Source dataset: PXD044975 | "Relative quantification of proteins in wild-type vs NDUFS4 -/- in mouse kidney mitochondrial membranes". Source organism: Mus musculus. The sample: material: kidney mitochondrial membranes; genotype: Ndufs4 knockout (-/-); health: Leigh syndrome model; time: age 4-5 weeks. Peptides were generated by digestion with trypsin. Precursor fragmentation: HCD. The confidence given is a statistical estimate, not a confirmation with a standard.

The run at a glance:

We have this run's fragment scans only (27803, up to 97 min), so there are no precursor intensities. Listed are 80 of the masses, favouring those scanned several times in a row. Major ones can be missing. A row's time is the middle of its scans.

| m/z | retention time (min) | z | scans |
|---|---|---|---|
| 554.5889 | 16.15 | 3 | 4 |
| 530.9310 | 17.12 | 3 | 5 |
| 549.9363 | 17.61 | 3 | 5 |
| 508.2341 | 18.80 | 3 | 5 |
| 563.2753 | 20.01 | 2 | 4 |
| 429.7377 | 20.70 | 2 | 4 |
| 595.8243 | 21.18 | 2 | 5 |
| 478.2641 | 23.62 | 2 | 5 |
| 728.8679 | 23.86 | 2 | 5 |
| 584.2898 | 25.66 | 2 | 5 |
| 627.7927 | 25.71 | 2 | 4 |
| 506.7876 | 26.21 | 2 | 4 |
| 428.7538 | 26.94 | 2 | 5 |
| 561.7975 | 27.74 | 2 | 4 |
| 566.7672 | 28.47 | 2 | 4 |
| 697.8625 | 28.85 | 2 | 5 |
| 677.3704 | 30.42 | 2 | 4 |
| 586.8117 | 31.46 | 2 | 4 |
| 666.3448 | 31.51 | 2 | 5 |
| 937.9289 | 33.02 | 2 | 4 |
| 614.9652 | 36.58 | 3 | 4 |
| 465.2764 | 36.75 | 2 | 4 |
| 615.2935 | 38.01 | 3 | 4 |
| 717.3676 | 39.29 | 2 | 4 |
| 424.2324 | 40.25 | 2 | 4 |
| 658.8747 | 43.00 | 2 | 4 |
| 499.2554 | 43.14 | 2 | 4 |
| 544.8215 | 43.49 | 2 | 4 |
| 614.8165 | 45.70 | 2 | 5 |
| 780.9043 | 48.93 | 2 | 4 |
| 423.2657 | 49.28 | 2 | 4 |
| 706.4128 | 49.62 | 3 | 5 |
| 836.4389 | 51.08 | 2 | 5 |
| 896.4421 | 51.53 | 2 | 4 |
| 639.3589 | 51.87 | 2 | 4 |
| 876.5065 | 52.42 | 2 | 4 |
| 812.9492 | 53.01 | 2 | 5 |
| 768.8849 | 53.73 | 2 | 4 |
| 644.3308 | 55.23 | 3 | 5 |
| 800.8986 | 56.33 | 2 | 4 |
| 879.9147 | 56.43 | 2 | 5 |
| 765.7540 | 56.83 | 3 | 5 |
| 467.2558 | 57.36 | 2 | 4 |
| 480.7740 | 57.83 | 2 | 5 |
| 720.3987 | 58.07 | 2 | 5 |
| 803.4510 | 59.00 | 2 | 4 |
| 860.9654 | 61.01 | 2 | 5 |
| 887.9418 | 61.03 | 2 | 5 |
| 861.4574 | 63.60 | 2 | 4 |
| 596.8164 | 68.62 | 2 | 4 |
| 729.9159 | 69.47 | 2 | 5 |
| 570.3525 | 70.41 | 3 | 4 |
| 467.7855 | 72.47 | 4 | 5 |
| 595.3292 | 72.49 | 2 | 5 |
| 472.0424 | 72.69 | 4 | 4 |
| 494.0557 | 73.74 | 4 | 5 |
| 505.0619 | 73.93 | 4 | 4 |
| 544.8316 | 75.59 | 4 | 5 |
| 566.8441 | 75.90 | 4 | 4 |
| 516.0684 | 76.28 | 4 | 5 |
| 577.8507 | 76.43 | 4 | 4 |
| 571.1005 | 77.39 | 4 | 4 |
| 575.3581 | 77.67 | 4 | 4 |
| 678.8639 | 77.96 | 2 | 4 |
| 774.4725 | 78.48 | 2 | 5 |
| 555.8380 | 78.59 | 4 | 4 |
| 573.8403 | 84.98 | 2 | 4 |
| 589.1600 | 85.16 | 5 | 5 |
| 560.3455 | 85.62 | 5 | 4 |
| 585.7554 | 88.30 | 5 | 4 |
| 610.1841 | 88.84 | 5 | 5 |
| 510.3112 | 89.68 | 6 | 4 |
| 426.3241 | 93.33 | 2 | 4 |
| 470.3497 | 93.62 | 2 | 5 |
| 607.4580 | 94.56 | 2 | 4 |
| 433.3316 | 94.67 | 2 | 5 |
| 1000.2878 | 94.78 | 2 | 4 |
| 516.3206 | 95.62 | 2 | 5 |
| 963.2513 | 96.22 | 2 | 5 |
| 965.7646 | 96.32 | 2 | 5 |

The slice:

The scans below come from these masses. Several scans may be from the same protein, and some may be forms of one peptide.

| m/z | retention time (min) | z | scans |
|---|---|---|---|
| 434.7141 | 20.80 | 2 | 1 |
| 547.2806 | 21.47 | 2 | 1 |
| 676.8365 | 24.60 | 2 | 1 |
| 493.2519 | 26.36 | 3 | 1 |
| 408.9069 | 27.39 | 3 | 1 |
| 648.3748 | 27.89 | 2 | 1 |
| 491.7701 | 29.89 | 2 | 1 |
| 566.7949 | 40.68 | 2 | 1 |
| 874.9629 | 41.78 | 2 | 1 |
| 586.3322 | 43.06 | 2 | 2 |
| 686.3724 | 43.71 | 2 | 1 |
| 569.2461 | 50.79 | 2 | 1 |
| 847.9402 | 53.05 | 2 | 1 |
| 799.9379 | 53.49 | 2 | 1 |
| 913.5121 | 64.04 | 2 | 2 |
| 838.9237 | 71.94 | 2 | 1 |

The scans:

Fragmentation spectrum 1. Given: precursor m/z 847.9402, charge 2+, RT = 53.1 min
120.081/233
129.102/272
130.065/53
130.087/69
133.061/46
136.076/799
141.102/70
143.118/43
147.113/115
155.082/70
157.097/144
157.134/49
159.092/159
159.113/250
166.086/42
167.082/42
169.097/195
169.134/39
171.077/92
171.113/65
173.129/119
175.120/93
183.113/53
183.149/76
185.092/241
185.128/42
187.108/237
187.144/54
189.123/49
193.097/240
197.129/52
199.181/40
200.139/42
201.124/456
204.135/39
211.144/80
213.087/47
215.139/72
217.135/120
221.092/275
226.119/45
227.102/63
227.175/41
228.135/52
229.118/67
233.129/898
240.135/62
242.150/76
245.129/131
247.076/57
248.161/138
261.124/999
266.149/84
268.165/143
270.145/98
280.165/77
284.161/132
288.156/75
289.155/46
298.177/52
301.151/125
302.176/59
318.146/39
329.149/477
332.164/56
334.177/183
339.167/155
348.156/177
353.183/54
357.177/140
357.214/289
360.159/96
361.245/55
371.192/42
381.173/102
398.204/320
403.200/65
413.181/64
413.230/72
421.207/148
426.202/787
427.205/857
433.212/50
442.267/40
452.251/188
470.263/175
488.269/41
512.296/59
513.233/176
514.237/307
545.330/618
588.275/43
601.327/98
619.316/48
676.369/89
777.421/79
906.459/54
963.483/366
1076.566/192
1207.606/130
Best candidate: SVTSLMLGETMPSITK 99%
Ion assignments: 129.102 = y1-H2O, 130.087 = y1-NH3, 147.113 = y1, 159.113 = a2, 169.097 = b2-H2O, 187.108 = b2, 248.161 = y2, 270.145 = b3-H2O, 280.165 = int(PSI-H2O), 288.156 = b3, 298.177 = int(PSI), 332.164 = int(SLM), 357.177 = b4-H2O, 361.245 = y3, 433.212 = int(TSLM), 470.263 = b5-H2O, 488.269 = b5, 545.330 = y5, 619.316 = b6, 676.369 = y6, 777.421 = y7, 906.459 = y8, 963.483 = y9, 1076.566 = y10, 1207.606 = y11

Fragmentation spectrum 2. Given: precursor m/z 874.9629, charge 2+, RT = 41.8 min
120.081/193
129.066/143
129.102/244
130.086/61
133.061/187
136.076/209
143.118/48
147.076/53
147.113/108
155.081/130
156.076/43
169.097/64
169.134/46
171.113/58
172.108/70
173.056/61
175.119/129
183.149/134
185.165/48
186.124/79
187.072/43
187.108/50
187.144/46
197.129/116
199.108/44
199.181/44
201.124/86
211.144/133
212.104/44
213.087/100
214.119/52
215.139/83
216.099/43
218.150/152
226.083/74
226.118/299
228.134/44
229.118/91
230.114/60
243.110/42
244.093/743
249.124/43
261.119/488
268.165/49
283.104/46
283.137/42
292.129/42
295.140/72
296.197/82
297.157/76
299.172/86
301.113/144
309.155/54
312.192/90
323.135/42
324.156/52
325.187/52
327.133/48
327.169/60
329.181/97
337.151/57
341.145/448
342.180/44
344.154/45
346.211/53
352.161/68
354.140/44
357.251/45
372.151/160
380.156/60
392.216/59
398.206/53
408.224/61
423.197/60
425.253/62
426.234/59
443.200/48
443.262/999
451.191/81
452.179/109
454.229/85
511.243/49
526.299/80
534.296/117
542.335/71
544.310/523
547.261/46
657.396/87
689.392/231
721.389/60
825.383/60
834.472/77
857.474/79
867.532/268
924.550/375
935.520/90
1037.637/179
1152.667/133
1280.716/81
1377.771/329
Best candidate: AGDQPGADLGPLITPQAK 99%
Ion assignments: 129.066 = b2, 129.102 = y1-H2O, 130.086 = y1-NH3, 143.118 = int(LG-CO), 147.113 = y1, 155.081 = int(PG), 171.113 = int(LG), 173.056 = int(GD), 183.149 = int(PL-CO), 187.072 = int(AD), 187.144 = int(IT-CO), 197.129 = int(IT-H2O), 199.108 = int(TP), 201.124 = y2-NH3, 211.144 = int(PL), 215.139 = int(IT), 216.099 = a3, 218.150 = y2, 226.083 = b3-H2O, 226.118 = int(QP), 229.118 = int(DL), 244.093 = b3, 268.165 = int(LGP), 297.157 = int(PQA), 301.113 = int(GDQ), 309.155 = int(TPQ-H2O), 312.192 = int(ITP), 327.169 = int(TPQ), 329.181 = y3-NH3, 341.145 = int(DQP), 346.211 = y3, 354.140 = b4-H2O, 372.151 = b4, 398.206 = int(TPQA), 425.253 = y4-H2O, 426.234 = y4-NH3, 443.262 = y4, 451.191 = b5-H2O, 452.179 = b5-NH3, 454.229 = int(PGADL), 526.299 = y5-H2O, 544.310 = y5, 657.396 = y6, 689.392 = y14++, 825.383 = b9, 867.532 = y8, 924.550 = y9, 1037.637 = y10, 1152.667 = y11, 1280.716 = y13, 1377.771 = y14

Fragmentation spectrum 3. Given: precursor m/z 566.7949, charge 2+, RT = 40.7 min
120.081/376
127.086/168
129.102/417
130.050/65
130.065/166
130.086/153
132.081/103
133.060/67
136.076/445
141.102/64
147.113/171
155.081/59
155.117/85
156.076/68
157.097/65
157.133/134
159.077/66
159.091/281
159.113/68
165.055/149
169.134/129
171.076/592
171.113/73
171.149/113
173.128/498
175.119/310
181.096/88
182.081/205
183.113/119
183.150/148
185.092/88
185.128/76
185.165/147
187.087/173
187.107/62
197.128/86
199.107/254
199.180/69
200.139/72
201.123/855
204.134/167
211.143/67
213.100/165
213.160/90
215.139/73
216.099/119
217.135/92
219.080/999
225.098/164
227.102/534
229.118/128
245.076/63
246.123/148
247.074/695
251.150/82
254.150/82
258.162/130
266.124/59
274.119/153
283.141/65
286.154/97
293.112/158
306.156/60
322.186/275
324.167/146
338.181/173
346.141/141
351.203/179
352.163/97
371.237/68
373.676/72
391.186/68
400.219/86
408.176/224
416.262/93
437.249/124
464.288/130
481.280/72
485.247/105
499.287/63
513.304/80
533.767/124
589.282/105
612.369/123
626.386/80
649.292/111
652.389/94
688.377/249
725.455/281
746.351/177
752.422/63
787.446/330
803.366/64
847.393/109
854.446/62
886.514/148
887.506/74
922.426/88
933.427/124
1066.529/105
Best candidate: DMVVSHLFGK 99%
Ion assignments: 120.081 = Imm-F, 129.102 = y1-H2O, 130.086 = y1-NH3, 147.113 = y1, 187.107 = y2-NH3, 204.134 = y2, 219.080 = a2, 247.074 = b2, 306.156 = int(VSH-H2O), 324.167 = int(VSH), 338.181 = int(SHL), 346.141 = b3, 351.203 = y3, 437.249 = int(VSHL), 464.288 = y4, 485.247 = int(SHLF), 688.377 = y6, 787.446 = y7, 886.514 = y8

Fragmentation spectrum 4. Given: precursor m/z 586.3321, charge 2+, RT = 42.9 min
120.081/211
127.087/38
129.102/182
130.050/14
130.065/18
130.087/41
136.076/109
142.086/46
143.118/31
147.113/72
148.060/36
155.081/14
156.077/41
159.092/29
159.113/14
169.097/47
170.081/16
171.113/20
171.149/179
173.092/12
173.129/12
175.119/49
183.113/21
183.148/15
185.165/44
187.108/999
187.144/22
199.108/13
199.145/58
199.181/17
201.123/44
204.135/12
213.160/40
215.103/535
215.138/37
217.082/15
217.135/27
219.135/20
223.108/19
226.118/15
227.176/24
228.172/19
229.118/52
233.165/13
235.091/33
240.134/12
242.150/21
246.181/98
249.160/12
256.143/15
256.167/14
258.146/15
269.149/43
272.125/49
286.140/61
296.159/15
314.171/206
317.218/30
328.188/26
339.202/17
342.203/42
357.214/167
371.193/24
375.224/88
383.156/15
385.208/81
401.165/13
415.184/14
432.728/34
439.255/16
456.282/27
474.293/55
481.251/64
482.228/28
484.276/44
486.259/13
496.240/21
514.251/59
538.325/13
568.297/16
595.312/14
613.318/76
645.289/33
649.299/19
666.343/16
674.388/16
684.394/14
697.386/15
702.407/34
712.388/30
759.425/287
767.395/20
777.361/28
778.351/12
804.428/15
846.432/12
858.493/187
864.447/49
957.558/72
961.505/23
Best candidate: DVVVGDLVEVK 99%
Ion assignments: 129.102 = y1-H2O, 130.087 = y1-NH3, 147.113 = y1, 171.149 = int(VV-CO), 185.165 = int(LV-CO), 187.108 = a2, 199.145 = int(VV), 201.123 = int(DL-CO), 213.160 = int(LV), 215.103 = b2, 228.172 = y2-H2O, 229.118 = int(DL), 246.181 = y2, 256.167 = int(VVG), 272.125 = int(VGD), 286.140 = int(GDL), 296.159 = b3-H2O, 314.171 = b3, 328.188 = int(DLV), 342.203 = int(LVE), 357.214 = y3-H2O, 371.193 = int(VVGD), 375.224 = y3, 385.208 = int(VGDL), 456.282 = y4-H2O, 474.293 = y4, 684.394 = y6-H2O, 702.407 = y6, 759.425 = y7, 858.493 = y8, 957.558 = y9

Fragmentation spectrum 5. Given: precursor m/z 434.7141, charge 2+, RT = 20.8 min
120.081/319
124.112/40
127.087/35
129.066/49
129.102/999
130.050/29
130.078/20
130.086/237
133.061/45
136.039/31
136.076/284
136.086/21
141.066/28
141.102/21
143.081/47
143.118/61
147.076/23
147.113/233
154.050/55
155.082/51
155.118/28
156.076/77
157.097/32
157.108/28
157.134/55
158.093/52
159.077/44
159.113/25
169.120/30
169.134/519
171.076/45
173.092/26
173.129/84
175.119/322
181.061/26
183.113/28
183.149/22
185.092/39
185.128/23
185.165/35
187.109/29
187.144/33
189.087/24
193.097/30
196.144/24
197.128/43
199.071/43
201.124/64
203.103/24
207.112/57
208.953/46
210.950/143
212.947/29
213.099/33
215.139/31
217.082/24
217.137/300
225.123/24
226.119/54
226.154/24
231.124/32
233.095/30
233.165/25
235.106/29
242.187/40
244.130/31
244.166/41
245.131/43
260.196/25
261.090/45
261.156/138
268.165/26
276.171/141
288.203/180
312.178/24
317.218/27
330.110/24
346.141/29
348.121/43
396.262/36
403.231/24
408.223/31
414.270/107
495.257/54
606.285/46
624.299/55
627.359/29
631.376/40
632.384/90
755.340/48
Best candidate: IMESFKN 95%
Ion assignments: 120.081 = Imm-F, 133.061 = y1, 217.137 = a2, 244.130 = y2-NH3, 245.131 = b2, 261.156 = y2, 408.223 = y3, 495.257 = y4, 606.285 = y5-H2O, 624.299 = y5, 755.340 = y6

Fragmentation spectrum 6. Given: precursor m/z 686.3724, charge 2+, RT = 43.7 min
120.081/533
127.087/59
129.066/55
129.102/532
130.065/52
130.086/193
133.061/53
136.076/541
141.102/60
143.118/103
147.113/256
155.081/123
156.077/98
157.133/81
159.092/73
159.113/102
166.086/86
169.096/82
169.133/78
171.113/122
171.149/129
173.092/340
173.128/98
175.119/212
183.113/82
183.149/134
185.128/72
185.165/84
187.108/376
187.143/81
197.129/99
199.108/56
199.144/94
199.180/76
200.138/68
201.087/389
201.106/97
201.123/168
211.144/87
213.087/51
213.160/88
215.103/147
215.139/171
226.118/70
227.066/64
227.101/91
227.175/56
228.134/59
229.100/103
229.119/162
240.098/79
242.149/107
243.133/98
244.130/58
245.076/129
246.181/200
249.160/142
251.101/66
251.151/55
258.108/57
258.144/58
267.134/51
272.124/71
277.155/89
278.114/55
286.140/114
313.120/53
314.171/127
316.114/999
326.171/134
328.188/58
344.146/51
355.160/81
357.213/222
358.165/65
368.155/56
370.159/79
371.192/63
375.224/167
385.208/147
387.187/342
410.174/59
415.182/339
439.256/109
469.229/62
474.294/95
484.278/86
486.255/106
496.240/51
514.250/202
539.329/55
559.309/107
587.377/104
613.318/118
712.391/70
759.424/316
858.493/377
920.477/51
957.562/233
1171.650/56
Relative to scan 4, this peptide measures about 200.08 Da heavier. Shared peaks include scan 4's y1, y2, y3, y4, y7, y8 and y9. Shifted by that mass: that scan's b2 to 415.182 (b4 here), b3 to 514.250 (b5 here).
Best candidate: AEDVVVGDLVEVK 99%
Ion assignments: 129.102 = y1-H2O, 130.086 = y1-NH3, 147.113 = y1, 173.092 = a2, 201.087 = b2, 246.181 = y2, 272.124 = int(VGD), 286.140 = int(GDL), 314.171 = int(DVV), 316.114 = b3, 328.188 = int(DLV), 344.146 = int(EDV), 357.213 = y3-H2O, 371.192 = int(VVGD), 375.224 = y3, 385.208 = int(VGDL), 387.187 = a4, 415.182 = b4, 474.294 = y4, 486.255 = a5, 496.240 = b5-H2O, 514.250 = b5, 587.377 = y5, 613.318 = b6, 759.424 = y7, 858.493 = y8, 957.562 = y9, 1171.650 = y11

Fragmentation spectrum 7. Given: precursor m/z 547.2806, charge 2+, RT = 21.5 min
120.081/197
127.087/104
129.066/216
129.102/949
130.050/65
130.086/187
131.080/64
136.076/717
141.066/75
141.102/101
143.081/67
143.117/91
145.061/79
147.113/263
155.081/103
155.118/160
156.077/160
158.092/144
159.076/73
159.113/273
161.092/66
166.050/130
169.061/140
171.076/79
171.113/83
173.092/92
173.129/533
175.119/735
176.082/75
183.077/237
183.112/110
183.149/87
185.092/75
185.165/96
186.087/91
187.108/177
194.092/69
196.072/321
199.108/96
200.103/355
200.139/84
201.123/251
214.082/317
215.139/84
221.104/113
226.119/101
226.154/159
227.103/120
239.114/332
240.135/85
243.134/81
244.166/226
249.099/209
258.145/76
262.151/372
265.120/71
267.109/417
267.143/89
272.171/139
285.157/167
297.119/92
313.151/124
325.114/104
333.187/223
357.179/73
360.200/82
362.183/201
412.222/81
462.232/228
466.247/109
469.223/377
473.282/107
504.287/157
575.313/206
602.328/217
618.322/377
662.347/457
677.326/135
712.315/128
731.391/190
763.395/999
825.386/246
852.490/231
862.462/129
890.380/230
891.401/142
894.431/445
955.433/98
Best candidate: GSSVTSLEGTR 99%
Ion assignments: 145.061 = b2, 158.092 = y1-NH3, 175.119 = y1, 214.082 = b3-H2O, 313.151 = b4-H2O, 333.187 = y3, 462.232 = y4, 466.247 = y9-H2O++, 575.313 = y5, 662.347 = y6, 763.395 = y7, 862.462 = y8

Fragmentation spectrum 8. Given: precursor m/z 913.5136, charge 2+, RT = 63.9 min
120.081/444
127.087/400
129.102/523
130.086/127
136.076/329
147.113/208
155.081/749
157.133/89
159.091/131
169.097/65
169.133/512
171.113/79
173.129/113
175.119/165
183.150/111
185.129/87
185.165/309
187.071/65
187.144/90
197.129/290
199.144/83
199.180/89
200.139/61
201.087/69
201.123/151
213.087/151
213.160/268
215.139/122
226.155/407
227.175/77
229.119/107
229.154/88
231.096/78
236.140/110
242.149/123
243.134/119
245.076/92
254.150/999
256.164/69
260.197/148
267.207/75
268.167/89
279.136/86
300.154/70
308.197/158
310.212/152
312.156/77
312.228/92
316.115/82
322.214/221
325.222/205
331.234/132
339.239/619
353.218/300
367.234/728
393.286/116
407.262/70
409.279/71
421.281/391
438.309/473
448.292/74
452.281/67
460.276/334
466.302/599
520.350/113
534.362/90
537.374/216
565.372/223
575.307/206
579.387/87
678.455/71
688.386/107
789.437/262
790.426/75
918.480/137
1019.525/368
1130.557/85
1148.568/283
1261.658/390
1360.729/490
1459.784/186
Best candidate: GPVLVVLETETLDEAIK 99%
Ion assignments: 127.087 = a2, 129.102 = y1-H2O, 130.086 = y1-NH3, 147.113 = y1, 155.081 = b2, 157.133 = int(AI-CO), 169.133 = int(PV-CO), 185.129 = int(AI), 185.165 = int(VL-CO), 187.144 = int(TL-CO), 197.129 = int(PV), 199.144 = int(VV), 201.087 = int(EA), 201.123 = int(LD-CO), 213.087 = int(ET-H2O), 213.160 = int(VL), 215.139 = int(TL), 226.155 = a3, 229.119 = int(LD), 231.096 = int(ET), 236.140 = b3-H2O, 243.134 = int(LE), 245.076 = int(DE), 254.150 = b3, 260.197 = y2, 310.212 = int(PVL), 312.228 = int(VLV), 316.115 = int(DEA), 331.234 = y3, 339.239 = a4, 367.234 = b4, 409.279 = int(PVLV), 438.309 = a5, 448.292 = b5-H2O, 460.276 = y4, 466.302 = b5, 537.374 = a6, 565.372 = b6, 575.307 = y5, 678.455 = b7, 688.386 = y6, 789.437 = y7, 918.480 = y8, 1019.525 = y9, 1130.557 = y10-H2O, 1148.568 = y10, 1261.658 = y11, 1360.729 = y12, 1459.784 = y13

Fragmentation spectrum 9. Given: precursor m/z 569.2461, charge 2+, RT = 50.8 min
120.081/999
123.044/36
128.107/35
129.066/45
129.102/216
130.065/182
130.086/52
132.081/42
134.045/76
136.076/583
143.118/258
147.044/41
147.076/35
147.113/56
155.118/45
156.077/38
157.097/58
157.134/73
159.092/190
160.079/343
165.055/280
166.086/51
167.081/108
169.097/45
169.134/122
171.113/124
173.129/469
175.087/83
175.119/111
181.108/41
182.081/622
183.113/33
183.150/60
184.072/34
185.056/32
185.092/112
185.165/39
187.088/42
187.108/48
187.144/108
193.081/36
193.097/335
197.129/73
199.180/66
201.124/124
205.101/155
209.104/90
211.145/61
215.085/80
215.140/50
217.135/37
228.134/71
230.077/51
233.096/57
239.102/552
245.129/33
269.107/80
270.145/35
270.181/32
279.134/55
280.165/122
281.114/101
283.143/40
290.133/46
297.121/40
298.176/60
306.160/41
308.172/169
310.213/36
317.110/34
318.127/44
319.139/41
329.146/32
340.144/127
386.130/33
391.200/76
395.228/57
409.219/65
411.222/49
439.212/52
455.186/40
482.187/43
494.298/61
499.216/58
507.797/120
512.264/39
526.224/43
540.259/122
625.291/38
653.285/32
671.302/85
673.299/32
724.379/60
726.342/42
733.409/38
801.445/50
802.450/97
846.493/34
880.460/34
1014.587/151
Best candidate: MTVAHMWFD 50%; something unlisted 50%
Ion assignments: 120.081 = Imm-F, 134.045 = y1, 159.092 = Imm-W, 205.101 = a2, 215.085 = b2-H2O, 233.096 = b2, 281.114 = y2, 512.264 = a5, 540.259 = b5, 653.285 = b6-H2O, 671.302 = b6

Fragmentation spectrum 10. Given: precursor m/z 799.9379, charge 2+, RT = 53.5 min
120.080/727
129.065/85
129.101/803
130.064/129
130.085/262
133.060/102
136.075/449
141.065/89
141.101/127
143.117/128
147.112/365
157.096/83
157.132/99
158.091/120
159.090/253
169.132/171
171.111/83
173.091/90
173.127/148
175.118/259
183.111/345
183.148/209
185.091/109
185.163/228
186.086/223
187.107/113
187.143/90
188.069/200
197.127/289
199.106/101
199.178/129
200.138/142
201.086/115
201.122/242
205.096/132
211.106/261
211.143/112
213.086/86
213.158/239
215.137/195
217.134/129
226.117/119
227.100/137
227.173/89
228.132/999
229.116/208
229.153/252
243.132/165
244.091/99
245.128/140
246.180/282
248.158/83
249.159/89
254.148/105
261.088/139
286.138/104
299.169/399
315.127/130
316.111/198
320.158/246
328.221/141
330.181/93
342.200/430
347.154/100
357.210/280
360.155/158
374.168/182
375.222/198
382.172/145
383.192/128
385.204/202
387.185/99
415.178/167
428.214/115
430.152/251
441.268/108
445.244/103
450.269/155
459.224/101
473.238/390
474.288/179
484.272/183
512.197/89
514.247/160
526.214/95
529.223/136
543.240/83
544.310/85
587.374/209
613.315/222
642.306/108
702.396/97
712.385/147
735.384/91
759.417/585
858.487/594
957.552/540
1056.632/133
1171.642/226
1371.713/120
Compared with scan 6, this peptide measures about 227.13 Da heavier. Shared peaks include scan 6's y2, y3, y4, y5, y7, y8, y9 and y11. Moved by the same mass: scan 6's b2 to 428.214 (b4 here), b3 to 543.240 (b5 here), b4 to 642.306 (b6 here).
Best candidate: INAEDVVVGDLVEVK 99%
Ion assignments: 129.101 = y1-H2O, 130.085 = y1-NH3, 147.112 = y1, 200.138 = a2, 211.106 = b2-NH3, 228.132 = b2, 229.153 = y2-NH3, 246.180 = y2, 286.138 = int(GDL), 299.169 = b3, 315.127 = int(NAE), 316.111 = int(AED), 342.200 = int(LVE), 357.210 = y3-H2O, 375.222 = y3, 385.204 = int(VGDL), 415.178 = int(AEDV), 428.214 = b4, 430.152 = int(NAED), 441.268 = int(LVEV), 474.288 = y4, 526.214 = b5-NH3, 543.240 = b5, 587.374 = y5, 642.306 = b6, 702.396 = y6, 759.417 = y7, 858.487 = y8, 957.552 = y9, 1056.632 = y10, 1171.642 = y11, 1371.713 = y13

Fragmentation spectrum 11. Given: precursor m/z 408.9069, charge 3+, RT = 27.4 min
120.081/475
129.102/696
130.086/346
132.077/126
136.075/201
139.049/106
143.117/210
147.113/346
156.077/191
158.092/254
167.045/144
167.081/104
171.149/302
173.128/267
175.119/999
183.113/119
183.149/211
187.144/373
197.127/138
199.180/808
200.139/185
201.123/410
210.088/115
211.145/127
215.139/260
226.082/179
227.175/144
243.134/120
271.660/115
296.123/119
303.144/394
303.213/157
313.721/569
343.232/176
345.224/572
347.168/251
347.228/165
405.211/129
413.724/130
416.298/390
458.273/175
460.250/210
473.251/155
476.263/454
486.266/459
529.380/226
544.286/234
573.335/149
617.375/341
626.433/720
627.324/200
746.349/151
Best candidate: NQENLPILKR 99%
Ion assignments: 158.092 = y1-NH3, 175.119 = y1, 200.139 = y3-NH3++, 226.082 = b2-NH3, 303.213 = y2, 313.721 = y5++, 416.298 = y3, 529.380 = y4, 626.433 = y5

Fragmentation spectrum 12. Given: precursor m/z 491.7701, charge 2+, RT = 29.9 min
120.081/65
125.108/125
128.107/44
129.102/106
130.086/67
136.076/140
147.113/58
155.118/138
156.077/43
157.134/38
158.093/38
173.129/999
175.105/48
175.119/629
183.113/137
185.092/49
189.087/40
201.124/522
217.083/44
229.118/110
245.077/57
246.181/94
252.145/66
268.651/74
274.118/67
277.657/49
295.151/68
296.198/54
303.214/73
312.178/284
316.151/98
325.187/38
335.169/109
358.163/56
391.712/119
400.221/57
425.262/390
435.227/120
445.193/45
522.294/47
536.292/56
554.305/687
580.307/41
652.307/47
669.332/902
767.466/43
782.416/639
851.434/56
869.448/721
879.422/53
Best candidate: LSLDELHR 99%
Ion assignments: 158.093 = y1-NH3, 173.129 = a2, 175.119 = y1, 183.113 = b2-H2O, 201.124 = b2, 217.083 = int(DE-CO), 229.118 = int(LD), 245.077 = int(DE), 268.651 = y4-H2O++, 277.657 = y4++, 295.151 = y2-NH3, 296.198 = b3-H2O, 312.178 = y2, 316.151 = int(SLD), 335.169 = y5++, 358.163 = int(LDE), 391.712 = y6++, 425.262 = y3, 435.227 = y7++, 445.193 = int(SLDE), 536.292 = y4-H2O, 554.305 = y4, 652.307 = y5-NH3, 669.332 = y5, 782.416 = y6, 851.434 = y7-H2O, 869.448 = y7

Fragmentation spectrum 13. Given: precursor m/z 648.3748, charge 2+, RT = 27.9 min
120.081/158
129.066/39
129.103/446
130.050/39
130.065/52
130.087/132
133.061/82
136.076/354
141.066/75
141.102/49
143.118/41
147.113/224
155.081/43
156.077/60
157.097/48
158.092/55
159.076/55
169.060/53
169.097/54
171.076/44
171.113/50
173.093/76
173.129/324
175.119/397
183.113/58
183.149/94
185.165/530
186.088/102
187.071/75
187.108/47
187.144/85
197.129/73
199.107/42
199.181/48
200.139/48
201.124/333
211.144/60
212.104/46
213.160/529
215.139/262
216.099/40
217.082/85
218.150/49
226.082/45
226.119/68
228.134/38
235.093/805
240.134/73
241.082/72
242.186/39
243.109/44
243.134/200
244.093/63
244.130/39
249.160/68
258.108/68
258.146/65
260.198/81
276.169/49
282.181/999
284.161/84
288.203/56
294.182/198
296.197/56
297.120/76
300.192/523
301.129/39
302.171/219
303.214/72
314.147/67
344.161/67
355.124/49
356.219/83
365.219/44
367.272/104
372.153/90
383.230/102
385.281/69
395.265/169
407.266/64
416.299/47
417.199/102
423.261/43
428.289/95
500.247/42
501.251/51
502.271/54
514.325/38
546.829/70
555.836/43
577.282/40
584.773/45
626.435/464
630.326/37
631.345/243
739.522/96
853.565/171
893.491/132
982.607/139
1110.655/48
Relative to scan 11, the neutral mass is about 71.04 Da heavier. Shared peaks include that scan's y1, y2, y3 and y5.
Best candidate: ANQENLPILKR 99%
Ion assignments: 158.092 = a2, 169.060 = b2-NH3, 175.119 = y1, 186.088 = b2, 297.120 = b3-NH3, 303.214 = y2, 314.147 = b3, 416.299 = y3, 546.829 = y9-H2O++, 555.836 = y9++, 626.435 = y5, 739.522 = y6, 853.565 = y7, 982.607 = y8

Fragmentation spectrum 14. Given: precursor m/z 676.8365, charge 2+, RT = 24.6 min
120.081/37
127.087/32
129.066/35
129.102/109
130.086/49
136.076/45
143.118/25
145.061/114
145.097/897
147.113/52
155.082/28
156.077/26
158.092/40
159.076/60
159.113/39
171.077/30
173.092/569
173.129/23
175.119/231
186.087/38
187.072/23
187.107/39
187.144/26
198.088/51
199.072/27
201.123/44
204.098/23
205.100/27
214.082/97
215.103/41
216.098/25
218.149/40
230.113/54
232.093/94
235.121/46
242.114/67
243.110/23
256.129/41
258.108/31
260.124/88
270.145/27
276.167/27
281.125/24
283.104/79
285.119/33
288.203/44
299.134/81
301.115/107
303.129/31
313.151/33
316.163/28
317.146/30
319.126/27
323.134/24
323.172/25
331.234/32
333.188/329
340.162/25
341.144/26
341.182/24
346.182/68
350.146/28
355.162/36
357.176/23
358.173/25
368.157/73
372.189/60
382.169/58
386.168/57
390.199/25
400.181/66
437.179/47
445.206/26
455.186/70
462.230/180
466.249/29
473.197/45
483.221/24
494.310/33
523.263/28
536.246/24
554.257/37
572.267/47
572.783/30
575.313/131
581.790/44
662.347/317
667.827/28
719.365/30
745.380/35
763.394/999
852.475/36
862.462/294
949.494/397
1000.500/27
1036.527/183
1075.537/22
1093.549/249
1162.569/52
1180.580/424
Relative to scan 7, this peptide measures about 259.11 Da heavier. Shared peaks include scan 7's y1, y3, y4, y5, y6, y7 and y8.
Best candidate: TASGSSVTSLEGTR 99%
Ion assignments: 145.061 = int(SG), 145.097 = a2, 155.082 = b2-H2O, 158.092 = y1-NH3, 159.076 = int(AS), 159.113 = int(SV-CO), 173.092 = b2, 173.129 = int(VT-CO), 175.119 = y1, 187.072 = int(EG), 187.107 = int(SV), 198.088 = int(ASG-H2O), 201.123 = int(VT), 214.082 = int(SGS-H2O), 216.098 = int(ASG), 232.093 = int(SGS), 242.114 = b3-H2O, 260.124 = b3, 276.167 = y2, 299.134 = b4-H2O, 303.129 = int(ASGS), 316.163 = y3-NH3, 317.146 = b4, 319.126 = int(SGSS), 333.188 = y3, 386.168 = b5-H2O, 445.206 = y4-NH3, 462.230 = y4, 466.249 = y9-H2O++, 473.197 = b6-H2O, 572.267 = b7-H2O, 575.313 = y5, 581.790 = y12-H2O++, 662.347 = y6, 667.827 = precursor-H2O++, 745.380 = y7-H2O, 763.394 = y7, 862.462 = y8, 949.494 = y9, 1036.527 = y10, 1075.537 = y11-H2O, 1093.549 = y11, 1162.569 = y12-H2O, 1180.580 = y12

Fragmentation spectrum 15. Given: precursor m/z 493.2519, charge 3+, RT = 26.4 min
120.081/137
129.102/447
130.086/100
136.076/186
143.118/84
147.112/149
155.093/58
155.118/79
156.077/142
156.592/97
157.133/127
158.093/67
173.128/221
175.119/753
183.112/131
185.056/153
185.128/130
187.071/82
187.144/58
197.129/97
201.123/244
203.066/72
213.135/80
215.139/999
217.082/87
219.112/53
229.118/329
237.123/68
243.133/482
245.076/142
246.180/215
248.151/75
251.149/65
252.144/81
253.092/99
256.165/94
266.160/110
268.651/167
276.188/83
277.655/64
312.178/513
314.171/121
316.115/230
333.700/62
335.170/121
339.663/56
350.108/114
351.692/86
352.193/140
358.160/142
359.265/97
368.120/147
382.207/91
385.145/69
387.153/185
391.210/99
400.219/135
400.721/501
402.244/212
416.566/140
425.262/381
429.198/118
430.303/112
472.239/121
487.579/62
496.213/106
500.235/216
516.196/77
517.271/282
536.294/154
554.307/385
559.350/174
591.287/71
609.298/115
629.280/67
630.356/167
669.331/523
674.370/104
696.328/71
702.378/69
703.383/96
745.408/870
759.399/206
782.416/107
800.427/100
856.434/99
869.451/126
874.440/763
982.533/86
Compared with scan 12, this peptide measures about 495.21 Da heavier. Shared peaks include scan 12's y2, y3, y4, y4++, y5, y5++, y6 and y7. Shifted by that mass: that scan's b2 to 696.328 (b6 here).
Best candidate: DDHKLSLDELHR 99%
Ion assignments: 156.592 = y2++, 158.093 = y1-NH3, 175.119 = y1, 203.066 = a2, 213.135 = y3++, 268.651 = y4-H2O++, 277.655 = y4++, 312.178 = y2, 335.170 = y5++, 339.663 = b6-H2O++, 350.108 = b3-H2O, 358.160 = int(LDE), 368.120 = b3, 416.566 = y10+++, 425.262 = y3, 487.579 = precursor-NH3+++, 496.213 = b4, 536.294 = y4-H2O, 554.307 = y4, 591.287 = b5-H2O, 609.298 = b5, 669.331 = y5, 696.328 = b6, 782.416 = y6, 869.451 = y7, 982.533 = y8

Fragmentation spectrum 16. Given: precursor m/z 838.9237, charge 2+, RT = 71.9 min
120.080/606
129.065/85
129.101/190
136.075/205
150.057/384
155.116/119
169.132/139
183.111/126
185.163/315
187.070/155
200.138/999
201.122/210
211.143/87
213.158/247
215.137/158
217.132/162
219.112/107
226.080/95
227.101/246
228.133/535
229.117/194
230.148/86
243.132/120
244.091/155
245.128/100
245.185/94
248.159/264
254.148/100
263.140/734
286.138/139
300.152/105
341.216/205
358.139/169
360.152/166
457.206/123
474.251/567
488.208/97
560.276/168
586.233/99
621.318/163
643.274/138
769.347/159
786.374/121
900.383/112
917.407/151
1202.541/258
Best candidate: FALNNPEMVEGLVLM 99%
Ion assignments: 120.080 = Imm-F, 150.057 = y1, 219.112 = b2, 245.128 = y2-H2O, 263.140 = y2, 286.138 = int(VEG), 300.152 = int(EGL), 358.139 = int(PEM), 457.206 = int(PEMV), 560.276 = b5, 643.274 = int(PEMVEG), 769.347 = b7-NH3, 786.374 = b7, 900.383 = b8-NH3, 917.407 = b8, 1202.541 = b11

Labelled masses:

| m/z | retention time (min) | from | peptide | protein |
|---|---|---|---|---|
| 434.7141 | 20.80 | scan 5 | IMESFKN | Atp1a1 (or a close relative) |
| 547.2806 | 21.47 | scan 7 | GSSVTSLEGTR | Ndrg1 |
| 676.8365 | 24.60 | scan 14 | TASGSSVTSLEGTR | Ndrg1 |
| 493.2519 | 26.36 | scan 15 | DDHKLSLDELHR | Atp1a1 |
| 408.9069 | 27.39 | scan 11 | NQENLPILKR | Atp1a1 |
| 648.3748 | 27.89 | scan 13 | ANQENLPILKR | Atp1a1 |
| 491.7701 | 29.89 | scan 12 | LSLDELHR | Atp1a1 |
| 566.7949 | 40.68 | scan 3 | DMVVSHLFGK | Ndrg1 |
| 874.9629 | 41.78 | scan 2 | AGDQPGADLGPLITPQAK | Aldh6a1 |
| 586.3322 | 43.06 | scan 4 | DVVVGDLVEVK | Atp1a1 |
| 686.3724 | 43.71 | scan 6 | AEDVVVGDLVEVK | Atp1a1 |
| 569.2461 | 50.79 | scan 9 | MTVAHMWFD (uncertain) | Atp1a1 (or a close relative), if the peptide is right |
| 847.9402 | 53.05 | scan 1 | SVTSLMLGETMPSITK | Aldh6a1 |
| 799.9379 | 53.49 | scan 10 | INAEDVVVGDLVEVK | Atp1a1 |
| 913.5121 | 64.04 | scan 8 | GPVLVVLETETLDEAIK | Aldh6a1 |
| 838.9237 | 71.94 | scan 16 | FALNNPEMVEGLVLM | Ndrg1 |

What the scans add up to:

- Scans 1, 2 and 8: 3 peptides of Methylmalonate-semialdehyde/malonate-semialdehyde dehydrogenase [acylating], mitochondrial (Aldh6a1, Q9EQ20). These scans cover residues 150-165, 347-364 and 420-436 of its 535 residues.
- Scans 3, 7, 14 and 16: 4 peptides of Protein NDRG1 (Ndrg1, Q62433). These scans cover residues 149-163, 189-198 and 328-341 of its 394 residues.
- Scans 4, 5, 6, 10, 11, 12, 13 and 15: 8 peptides of Sodium/potassium-transporting ATPase subunit alpha-1 (Atp1a1, Q8VDN2). These scans cover residues 42-53, 157-163, 180-194 and 435-445 of its 1023 residues. 1 of the peptides could also come from a close relative. Scan 9 may belong here too.